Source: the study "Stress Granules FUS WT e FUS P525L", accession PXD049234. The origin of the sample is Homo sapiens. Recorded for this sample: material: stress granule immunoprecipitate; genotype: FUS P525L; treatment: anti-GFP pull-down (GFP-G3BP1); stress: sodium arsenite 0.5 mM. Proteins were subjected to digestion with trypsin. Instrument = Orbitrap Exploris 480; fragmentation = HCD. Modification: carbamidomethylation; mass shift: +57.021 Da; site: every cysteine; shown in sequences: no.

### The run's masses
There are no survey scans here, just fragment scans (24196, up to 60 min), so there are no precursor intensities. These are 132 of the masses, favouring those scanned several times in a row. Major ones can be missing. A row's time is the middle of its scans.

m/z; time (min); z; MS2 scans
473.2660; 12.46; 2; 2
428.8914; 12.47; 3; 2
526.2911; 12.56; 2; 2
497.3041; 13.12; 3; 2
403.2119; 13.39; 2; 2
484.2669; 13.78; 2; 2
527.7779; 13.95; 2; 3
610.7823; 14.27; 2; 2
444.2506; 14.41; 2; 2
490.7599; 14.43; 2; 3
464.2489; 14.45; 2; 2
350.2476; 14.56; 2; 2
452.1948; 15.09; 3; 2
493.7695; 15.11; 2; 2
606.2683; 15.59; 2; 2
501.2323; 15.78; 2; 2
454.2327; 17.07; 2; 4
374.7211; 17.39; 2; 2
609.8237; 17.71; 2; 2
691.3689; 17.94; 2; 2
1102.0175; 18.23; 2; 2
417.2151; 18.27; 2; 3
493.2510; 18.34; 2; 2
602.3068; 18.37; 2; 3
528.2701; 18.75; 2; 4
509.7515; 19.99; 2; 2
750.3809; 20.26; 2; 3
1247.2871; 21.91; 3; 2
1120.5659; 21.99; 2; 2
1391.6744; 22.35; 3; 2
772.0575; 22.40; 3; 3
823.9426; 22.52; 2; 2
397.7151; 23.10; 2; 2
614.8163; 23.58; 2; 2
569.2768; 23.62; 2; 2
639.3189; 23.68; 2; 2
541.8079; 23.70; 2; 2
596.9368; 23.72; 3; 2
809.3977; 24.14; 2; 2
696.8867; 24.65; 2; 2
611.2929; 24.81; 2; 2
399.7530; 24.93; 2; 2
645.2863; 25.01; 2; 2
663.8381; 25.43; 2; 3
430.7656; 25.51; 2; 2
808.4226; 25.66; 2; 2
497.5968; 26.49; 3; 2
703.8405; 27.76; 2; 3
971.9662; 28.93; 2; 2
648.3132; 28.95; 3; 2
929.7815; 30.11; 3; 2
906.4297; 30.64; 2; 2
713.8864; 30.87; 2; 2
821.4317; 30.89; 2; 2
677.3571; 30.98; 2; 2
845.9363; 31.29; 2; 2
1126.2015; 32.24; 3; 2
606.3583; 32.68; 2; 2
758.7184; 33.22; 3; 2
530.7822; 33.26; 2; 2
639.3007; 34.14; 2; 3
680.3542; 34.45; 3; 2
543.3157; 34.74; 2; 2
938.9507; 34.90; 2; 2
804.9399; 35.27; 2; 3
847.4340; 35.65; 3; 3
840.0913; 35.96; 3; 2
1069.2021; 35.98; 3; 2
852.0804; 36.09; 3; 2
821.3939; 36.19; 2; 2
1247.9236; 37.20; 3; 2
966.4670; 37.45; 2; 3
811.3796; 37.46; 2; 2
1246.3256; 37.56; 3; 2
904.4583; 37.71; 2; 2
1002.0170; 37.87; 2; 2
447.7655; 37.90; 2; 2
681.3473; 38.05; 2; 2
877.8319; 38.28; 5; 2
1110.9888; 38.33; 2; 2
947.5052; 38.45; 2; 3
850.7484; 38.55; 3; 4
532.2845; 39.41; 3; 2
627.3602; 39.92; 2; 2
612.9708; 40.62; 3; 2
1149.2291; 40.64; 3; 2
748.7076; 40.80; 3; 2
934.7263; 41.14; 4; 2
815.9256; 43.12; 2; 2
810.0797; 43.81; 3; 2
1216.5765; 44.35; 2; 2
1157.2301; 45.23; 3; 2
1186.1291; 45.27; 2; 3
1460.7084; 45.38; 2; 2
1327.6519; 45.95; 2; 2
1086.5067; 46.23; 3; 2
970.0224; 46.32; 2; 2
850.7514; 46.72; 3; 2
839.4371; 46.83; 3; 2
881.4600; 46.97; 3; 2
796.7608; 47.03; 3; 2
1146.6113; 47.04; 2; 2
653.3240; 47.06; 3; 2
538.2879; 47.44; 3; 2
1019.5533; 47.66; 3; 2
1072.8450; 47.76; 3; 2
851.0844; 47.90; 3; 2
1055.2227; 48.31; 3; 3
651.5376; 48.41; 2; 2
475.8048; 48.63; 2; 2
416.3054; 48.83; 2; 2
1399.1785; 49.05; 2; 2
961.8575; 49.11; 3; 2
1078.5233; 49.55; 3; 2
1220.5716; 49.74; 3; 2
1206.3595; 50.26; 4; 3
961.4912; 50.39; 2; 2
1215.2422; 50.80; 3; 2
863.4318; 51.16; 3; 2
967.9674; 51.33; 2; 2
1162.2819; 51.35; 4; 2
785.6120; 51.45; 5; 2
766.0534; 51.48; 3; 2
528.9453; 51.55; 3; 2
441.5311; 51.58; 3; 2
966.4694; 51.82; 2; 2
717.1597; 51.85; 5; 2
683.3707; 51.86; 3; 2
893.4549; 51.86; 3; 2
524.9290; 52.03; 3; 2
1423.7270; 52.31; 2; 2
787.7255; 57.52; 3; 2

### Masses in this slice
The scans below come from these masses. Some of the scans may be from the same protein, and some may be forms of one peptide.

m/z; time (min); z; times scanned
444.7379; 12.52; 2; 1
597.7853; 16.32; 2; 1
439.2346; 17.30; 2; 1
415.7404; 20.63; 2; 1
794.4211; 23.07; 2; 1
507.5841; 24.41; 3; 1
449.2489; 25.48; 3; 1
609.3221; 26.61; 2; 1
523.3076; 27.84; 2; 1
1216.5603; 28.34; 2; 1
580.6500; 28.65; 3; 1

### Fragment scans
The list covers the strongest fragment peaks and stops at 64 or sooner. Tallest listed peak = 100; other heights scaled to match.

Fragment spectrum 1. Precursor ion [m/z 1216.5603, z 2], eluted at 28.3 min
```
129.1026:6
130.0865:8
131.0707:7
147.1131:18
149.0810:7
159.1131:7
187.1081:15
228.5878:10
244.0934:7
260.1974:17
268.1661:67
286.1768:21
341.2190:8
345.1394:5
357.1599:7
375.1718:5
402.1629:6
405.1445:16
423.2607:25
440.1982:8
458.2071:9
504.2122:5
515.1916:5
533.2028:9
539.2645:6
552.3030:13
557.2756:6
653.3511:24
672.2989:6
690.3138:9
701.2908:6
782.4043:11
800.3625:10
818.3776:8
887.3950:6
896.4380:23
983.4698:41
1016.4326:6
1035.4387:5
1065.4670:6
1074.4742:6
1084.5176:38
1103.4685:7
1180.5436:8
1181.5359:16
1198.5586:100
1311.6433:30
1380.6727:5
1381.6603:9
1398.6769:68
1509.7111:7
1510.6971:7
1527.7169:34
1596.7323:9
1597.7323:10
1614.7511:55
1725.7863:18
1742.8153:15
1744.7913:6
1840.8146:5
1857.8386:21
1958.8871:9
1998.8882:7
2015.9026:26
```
Plausible peptides:
1) VSVMGTDQSESINTSNETEYLK, probability 0.99
Source protein: CDK5 regulatory subunit-associated protein 2 (CDK5RAP2, Q96SN8)
Ions assigned: 129.10: y1-H2O | 130.09: y1-NH3 | 147.11: y1 | 159.11: a2 | 187.11: b2 | 244.09: int DQ | 260.20: y2 | 268.17: b3-H2O | 286.18: b3 | 345.14: int TDQ | 375.17: int SVMG | 402.16: int GTDQ | 405.14: int MGTD | 423.26: y3 | 552.30: y4 | 557.28: b6-H2O | 653.35: y5 | 672.30: b7-H2O | 690.31: b7 | 800.36: b8-H2O | 818.38: b8 | 887.40: b9-H2O | 896.44: y7 | 983.47: y8 | 1016.43: b10-H2O | 1065.47: y19-NH3++ | 1084.52: y9 | 1103.47: b11-H2O | 1180.54: y10-H2O | 1181.54: y10-NH3 | 1198.56: y10 | 1311.64: y11 | 1380.67: y12-H2O | 1381.66: y12-NH3 | 1398.68: y12 | 1509.71: y13-H2O | 1510.70: y13-NH3 | 1527.72: y13 | 1596.73: y14-H2O | 1597.73: y14-NH3 | 1614.75: y14 | 1725.79: y15-NH3 | 1742.82: y15 | 1840.81: y16-NH3 | 1857.84: y16 | 1958.89: y17 | 1998.89: y18-NH3 | 2015.90: y18

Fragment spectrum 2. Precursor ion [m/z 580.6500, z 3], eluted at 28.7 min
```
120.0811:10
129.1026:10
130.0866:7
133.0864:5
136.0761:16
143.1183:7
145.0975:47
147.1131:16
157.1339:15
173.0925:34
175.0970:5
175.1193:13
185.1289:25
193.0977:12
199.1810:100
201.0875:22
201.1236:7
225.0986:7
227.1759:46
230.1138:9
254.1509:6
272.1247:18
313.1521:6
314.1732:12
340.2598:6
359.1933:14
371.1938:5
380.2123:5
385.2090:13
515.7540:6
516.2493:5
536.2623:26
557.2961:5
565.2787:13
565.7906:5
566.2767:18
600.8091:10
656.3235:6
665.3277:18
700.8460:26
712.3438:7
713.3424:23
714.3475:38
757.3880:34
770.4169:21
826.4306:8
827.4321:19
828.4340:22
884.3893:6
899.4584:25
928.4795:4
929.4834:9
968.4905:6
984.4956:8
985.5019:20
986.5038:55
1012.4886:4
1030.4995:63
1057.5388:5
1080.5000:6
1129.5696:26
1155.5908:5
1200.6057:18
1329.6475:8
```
Plausible peptides:
1) LILAEAVMEGRPTPDK, probability 0.99
Source protein: CDK5 regulatory subunit-associated protein 2 (CDK5RAP2, Q96SN8)
Ions assigned: 129.10: y1-H2O | 130.09: y1-NH3 | 147.11: y1 | 157.13: int LA-CO | 173.09: int AE-CO | 185.13: int LA | 199.18: a2 | 201.09: int AE | 227.18: b2 | 272.12: int AEA | 314.17: int LAE | 340.26: b3 | 359.19: y3 | 371.19: int AEAV | 385.21: int LAEA | 515.75: y9++ | 557.30: y5 | 600.81: y11++ | 656.32: y12-H2O++ | 665.33: y12++ | 700.85: y13++ | 757.39: y14++ | 770.42: y7 | 899.46: y8 | 1012.49: y9-H2O | 1030.50: y9 | 1129.57: y10 | 1200.61: y11 | 1329.65: y12

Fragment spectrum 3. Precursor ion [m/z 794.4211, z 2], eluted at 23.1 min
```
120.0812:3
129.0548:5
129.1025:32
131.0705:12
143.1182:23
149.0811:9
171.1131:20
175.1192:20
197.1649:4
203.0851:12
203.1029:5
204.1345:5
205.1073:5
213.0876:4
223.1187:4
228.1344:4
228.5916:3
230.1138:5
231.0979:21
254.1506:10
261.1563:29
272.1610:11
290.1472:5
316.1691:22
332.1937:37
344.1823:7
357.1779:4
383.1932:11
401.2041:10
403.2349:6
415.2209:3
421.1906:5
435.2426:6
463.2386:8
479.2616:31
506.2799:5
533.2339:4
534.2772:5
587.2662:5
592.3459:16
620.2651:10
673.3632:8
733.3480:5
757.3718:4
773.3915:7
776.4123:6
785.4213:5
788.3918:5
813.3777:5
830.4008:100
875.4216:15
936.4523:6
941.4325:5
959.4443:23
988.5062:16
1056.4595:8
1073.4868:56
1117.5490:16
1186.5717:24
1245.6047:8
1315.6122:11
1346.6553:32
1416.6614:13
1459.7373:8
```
Plausible peptides:
1) KITQELSDLQQER, probability 0.99
Source protein: CDK5 regulatory subunit-associated protein 2 (CDK5RAP2, Q96SN8)
Ions assigned: 175.12: y1 | 673.36: y5 | 785.42: parent-H2O++ | 788.39: y6 | 875.42: y7 | 988.51: y8 | 1117.55: y9 | 1245.60: y10 | 1346.66: y11 | 1459.74: y12

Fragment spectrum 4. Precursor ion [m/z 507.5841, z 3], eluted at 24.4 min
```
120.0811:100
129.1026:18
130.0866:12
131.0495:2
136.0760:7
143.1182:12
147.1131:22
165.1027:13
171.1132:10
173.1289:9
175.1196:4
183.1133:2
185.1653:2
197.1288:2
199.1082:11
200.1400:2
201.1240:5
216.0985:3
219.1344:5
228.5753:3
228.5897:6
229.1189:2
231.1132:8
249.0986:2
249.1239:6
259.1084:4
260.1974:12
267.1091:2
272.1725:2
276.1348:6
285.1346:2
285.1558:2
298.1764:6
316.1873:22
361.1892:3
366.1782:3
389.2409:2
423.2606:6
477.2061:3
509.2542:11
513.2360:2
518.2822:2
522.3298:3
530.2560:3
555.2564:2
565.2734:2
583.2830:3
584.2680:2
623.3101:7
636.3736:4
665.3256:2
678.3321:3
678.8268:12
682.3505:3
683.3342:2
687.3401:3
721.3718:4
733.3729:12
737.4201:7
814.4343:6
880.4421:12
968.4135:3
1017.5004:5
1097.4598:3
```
Plausible peptides:
1) FQVEHFSQEELK, probability 0.99
Source protein: CDK5 regulatory subunit-associated protein 2 (CDK5RAP2, Q96SN8)
Ions assigned: 120.08: F immonium | 129.10: y1-H2O | 130.09: y1-NH3 | 147.11: y1 | 201.12: int VE-CO | 216.10: int SQ | 229.12: int VE | 249.10: int EH-H2O | 259.11: b2-NH3 | 260.20: y2 | 267.11: int EH | 276.13: b2 | 285.13: int HF | 366.18: int VEH | 389.24: y3 | 509.25: y8++ | 518.28: y4 | 623.31: y10++ | 678.33: y11-H2O++ | 687.34: y11++ | 733.37: y6 | 880.44: y7 | 1017.50: y8
Likely interfering peptide: EFTNVYIK, 2+, precursor 507.27. Ions: 423.26: y3 | 522.33: y4 | 636.37: y5 | 737.42: y6

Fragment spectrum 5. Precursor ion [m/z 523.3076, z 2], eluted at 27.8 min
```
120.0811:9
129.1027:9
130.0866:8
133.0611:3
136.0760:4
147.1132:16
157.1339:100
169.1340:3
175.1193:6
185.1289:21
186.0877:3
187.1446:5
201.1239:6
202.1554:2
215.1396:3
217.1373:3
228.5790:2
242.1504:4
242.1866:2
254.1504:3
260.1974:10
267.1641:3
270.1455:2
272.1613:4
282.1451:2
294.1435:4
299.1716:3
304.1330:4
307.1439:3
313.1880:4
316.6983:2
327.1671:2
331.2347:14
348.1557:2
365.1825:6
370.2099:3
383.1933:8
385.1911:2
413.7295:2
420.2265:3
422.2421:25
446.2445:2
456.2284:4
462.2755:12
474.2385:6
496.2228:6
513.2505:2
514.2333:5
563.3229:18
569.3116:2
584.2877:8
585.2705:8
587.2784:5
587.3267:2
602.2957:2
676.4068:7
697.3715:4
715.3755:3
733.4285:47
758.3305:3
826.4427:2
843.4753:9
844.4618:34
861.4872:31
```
Plausible peptides:
1) AIQGLTMALK, probability 0.99
Source protein: CDK5 regulatory subunit-associated protein 2 (CDK5RAP2, Q96SN8)
Ions assigned: 129.10: y1-H2O | 130.09: y1-NH3 | 147.11: y1 | 157.13: a2 | 185.13: b2 | 186.09: int QG | 187.14: int LT-CO | 215.14: int LT | 242.15: int IQ | 242.19: y2-H2O | 254.15: int GLT-H2O | 260.20: y2 | 272.16: int GLT | 299.17: int IQG | 304.13: int TMA | 313.19: b3 | 331.23: y3 | 370.21: b4 | 422.24: y8-H2O++ | 462.28: y4 | 563.32: y5 | 676.41: y6 | 697.37: b7-H2O | 715.38: b7 | 733.43: y7 | 843.48: y8-H2O | 844.46: y8-NH3 | 861.49: y8

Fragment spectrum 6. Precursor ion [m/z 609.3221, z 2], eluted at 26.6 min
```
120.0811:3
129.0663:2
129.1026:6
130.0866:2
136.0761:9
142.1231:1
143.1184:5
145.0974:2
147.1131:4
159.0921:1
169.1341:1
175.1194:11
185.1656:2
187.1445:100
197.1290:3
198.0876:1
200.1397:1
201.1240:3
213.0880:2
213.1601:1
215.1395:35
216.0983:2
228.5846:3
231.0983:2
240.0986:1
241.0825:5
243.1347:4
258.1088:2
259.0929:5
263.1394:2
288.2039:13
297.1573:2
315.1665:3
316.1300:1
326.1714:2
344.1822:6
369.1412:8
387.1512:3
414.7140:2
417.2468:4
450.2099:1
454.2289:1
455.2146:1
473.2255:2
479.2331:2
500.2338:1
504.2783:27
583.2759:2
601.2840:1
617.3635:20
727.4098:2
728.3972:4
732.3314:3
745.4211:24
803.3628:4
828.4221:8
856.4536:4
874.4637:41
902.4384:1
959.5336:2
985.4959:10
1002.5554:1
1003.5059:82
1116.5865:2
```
Plausible peptides:
1) TLEEQISEIR, probability 0.99
Source protein: CDK5 regulatory subunit-associated protein 2 (CDK5RAP2, Q96SN8)
Ions assigned: 175.12: y1 | 187.14: a2 | 197.13: b2-H2O | 201.12: int IS | 215.14: b2 | 231.10: int EE-CO | 240.10: int EQ-H2O | 241.08: int EE-H2O | 243.13: int LE | 258.11: int EQ | 259.09: int EE | 288.20: y2 | 326.17: b3-H2O | 344.18: b3 | 369.14: int EEQ-H2O | 387.15: int EEQ | 417.25: y3 | 455.21: b4-H2O | 473.23: b4 | 500.23: int LEEQ | 504.28: y4 | 583.28: b5-H2O | 601.28: b5 | 617.36: y5 | 727.41: y6-H2O | 728.40: y6-NH3 | 745.42: y6 | 856.45: y7-H2O | 874.46: y7 | 985.50: y8-H2O | 1003.51: y8 | 1116.59: y9

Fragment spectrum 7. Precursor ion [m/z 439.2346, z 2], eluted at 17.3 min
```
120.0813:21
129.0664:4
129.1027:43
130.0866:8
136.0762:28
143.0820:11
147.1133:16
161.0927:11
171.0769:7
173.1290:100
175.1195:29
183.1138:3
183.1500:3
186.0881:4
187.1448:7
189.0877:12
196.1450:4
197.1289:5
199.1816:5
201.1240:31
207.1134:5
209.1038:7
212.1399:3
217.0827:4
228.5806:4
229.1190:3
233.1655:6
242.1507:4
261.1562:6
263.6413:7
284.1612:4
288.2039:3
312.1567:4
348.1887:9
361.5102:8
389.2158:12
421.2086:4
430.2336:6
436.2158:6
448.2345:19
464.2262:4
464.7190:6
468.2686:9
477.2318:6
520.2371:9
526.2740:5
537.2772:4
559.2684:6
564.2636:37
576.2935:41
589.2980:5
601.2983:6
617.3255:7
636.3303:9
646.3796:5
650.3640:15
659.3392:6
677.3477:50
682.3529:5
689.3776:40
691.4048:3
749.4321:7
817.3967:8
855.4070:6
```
Plausible peptides:
1) SLLSESNK, probability 0.99
Source protein: CDK5 regulatory subunit-associated protein 2 (CDK5RAP2, Q96SN8)
Ions assigned: 129.10: y1-H2O | 130.09: y1-NH3 | 147.11: y1 | 173.13: a2 | 183.11: b2-H2O | 201.12: b2 | 261.16: y2 | 348.19: y3 | 430.23: parent-H2O++ | 477.23: y4 | 564.26: y5 | 659.34: y6-H2O | 677.35: y6

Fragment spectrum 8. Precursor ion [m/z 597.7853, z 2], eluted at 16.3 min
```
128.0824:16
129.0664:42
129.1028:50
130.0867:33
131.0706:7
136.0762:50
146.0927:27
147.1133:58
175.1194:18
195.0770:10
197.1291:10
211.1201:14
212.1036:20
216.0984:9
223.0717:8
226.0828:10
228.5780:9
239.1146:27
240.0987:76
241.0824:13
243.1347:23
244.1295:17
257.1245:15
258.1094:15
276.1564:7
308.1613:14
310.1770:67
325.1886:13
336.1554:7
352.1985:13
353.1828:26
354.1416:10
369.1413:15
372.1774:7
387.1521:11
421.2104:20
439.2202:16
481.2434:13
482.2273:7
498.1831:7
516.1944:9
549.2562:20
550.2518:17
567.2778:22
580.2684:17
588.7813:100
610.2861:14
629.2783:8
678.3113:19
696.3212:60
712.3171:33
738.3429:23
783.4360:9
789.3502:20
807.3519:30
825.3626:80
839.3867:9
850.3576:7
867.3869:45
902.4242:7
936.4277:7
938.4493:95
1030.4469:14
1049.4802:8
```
Plausible peptides:
1) QQLEEQEYK, probability 0.99
Source protein: CDK5 regulatory subunit-associated protein 2 (CDK5RAP2, Q96SN8)
Ions assigned: 129.10: y1-H2O | 130.09: y1-NH3 | 136.08: Y immonium | 147.11: y1 | 239.11: b2-H2O | 240.10: b2-NH3 | 243.13: int LE | 257.12: b2 | 258.11: int EQ | 310.18: y2 | 352.20: b3-H2O | 353.18: b3-NH3 | 369.14: int EEQ-H2O | 372.18: int LEE | 387.15: int EEQ | 421.21: y3-H2O | 439.22: y3 | 481.24: b4-H2O | 482.23: b4-NH3 | 516.19: int EEQE | 550.25: y4-NH3 | 567.28: y4 | 588.78: parent-H2O++ | 610.29: b5-H2O | 678.31: y5-H2O | 696.32: y5 | 738.34: b6-H2O | 807.35: y6-H2O | 825.36: y6 | 867.39: b7-H2O | 938.45: y7 | 1030.45: b8-H2O | 1049.48: y8-NH3

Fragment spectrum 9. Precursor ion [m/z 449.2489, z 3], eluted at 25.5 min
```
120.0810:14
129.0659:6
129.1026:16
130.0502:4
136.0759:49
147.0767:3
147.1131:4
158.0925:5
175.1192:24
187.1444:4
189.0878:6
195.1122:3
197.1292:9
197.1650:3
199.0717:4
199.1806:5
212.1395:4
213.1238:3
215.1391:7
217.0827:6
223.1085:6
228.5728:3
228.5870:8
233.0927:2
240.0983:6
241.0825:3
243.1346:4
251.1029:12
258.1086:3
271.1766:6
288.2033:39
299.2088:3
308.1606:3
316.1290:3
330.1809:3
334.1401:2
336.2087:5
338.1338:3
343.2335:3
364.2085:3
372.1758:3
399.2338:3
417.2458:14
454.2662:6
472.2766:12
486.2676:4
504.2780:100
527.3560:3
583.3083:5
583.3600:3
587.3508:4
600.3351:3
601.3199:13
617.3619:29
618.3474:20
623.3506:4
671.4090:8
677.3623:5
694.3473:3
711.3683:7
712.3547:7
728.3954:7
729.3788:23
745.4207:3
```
Against scan 6, this peptide measures about 128.10 Da heavier. Recurring here: scan 6's y1, y2, y3, y4, y5 and y6. Moved by the same mass: scan 6's b2 to 343.23 (b3 here), b3 to 472.28 (b4 here), b4 to 601.32 (b5 here), b5 to 729.38 (b6 here).
Plausible peptides:
1) KTLEEQISEIR, probability 0.99
Source protein: CDK5 regulatory subunit-associated protein 2 (CDK5RAP2, Q96SN8)
Ions assigned: 158.09: y1-NH3 | 175.12: y1 | 187.14: int TL-CO | 189.09: int SE-CO | 197.13: int TL-H2O | 199.07: int SE-H2O | 212.14: b2-H2O | 213.12: b2-NH3 | 215.14: int TL | 217.08: int SE | 240.10: int EQ-H2O | 243.13: int LE | 258.11: int EQ | 271.18: y2-NH3 | 288.20: y2 | 343.23: b3 | 364.21: y6-H2O++ | 372.18: int LEE | 399.23: y3-H2O | 417.25: y3 | 454.27: b4-H2O | 472.28: b4 | 486.27: y4-H2O | 504.28: y4 | 583.31: b5-H2O | 600.34: y5-NH3 | 601.32: b5 | 617.36: y5 | 711.37: b6-H2O | 712.35: b6-NH3 | 728.40: y6-NH3 | 729.38: b6 | 745.42: y6

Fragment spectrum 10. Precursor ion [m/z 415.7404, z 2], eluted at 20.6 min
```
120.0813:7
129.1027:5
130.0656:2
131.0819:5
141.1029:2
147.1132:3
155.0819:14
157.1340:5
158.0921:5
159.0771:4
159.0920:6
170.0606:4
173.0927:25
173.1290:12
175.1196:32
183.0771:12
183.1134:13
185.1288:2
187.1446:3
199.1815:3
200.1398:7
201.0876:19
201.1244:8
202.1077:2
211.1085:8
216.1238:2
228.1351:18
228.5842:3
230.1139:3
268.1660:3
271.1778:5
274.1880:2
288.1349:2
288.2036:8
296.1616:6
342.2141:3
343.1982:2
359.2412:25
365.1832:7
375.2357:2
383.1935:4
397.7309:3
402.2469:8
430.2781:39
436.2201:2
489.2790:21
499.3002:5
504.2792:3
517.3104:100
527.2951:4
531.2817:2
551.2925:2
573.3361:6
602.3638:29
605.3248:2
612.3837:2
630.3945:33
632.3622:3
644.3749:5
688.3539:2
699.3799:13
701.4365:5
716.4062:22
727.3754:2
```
Plausible peptides:
1) EALSAALR, probability 0.99
Source protein: CDK5 regulatory subunit-associated protein 2 (CDK5RAP2, Q96SN8)
Ions assigned: 131.08: int SA-CO | 157.13: int AL-CO | 158.09: y1-NH3 | 159.08: int SA | 173.09: a2 | 173.13: int LS-CO | 175.12: y1 | 183.08: b2-H2O | 183.11: int LS-H2O | 185.13: int AL | 201.09: b2 | 201.12: int LS | 230.11: int SAA | 271.18: y2-NH3 | 288.20: y2 | 296.16: b3-H2O | 342.21: y3-NH3 | 343.20: int ALSA | 359.24: y3 | 383.19: b4-H2O | 430.28: y4 | 499.30: y5-H2O | 517.31: y5 | 612.38: y6-H2O | 630.39: y6 | 701.44: y7

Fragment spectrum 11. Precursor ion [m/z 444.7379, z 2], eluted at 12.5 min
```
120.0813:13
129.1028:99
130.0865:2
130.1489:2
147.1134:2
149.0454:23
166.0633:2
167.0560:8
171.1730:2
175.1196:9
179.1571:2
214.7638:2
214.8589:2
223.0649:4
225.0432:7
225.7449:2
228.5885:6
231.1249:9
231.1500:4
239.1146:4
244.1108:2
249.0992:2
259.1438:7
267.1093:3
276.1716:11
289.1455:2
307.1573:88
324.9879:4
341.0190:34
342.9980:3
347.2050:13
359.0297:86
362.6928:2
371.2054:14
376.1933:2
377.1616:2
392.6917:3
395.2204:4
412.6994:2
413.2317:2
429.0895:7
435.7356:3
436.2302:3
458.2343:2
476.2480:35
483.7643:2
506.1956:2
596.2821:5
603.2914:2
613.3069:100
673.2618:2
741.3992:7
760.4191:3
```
Plausible peptides:
1) FKHEATR, probability 0.99
Source protein: CDK5 regulatory subunit-associated protein 2 (CDK5RAP2, Q96SN8)
Ions assigned: 120.08: F immonium | 175.12: y1 | 239.11: int HE-CO | 249.10: int HE-H2O | 259.14: b2-NH3 | 267.11: int HE | 276.17: b2 | 307.16: b5++ | 347.21: y3 | 362.69: y6-NH3++ | 371.21: y6++ | 395.22: b3-H2O | 413.23: b3 | 435.74: parent-H2O++ | 436.23: parent-NH3++ | 458.23: y4-H2O | 476.25: y4 | 596.28: b5-NH3 | 613.31: b5 | 741.40: y6

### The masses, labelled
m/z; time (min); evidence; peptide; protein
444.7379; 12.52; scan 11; FKHEATR; CDK5RAP2
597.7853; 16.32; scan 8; QQLEEQEYK; CDK5RAP2
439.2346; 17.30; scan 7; SLLSESNK; CDK5RAP2
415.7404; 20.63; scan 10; EALSAALR; CDK5RAP2
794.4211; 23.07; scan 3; KITQELSDLQQER; CDK5RAP2
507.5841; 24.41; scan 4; FQVEHFSQEELK; CDK5RAP2
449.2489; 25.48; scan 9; KTLEEQISEIR; CDK5RAP2
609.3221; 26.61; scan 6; TLEEQISEIR; CDK5RAP2
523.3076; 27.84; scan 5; AIQGLTMALK; CDK5RAP2
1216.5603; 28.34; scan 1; VSVMGTDQSESINTSNETEYLK; CDK5RAP2
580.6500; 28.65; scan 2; LILAEAVMEGRPTPDK; CDK5RAP2

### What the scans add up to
- Scans 1, 2, 3, 4, 5, 6, 7, 8, 9, 10 and 11: 11 peptides of CDK5 regulatory subunit-associated protein 2 (CDK5RAP2, Q96SN8). These scans cover residues 319-328, 377-384, 403-415, 463-470, 606-616, 643-654, 885-891, 989-1004, 1092-1113 and 1204-1212 of its 1893 residues.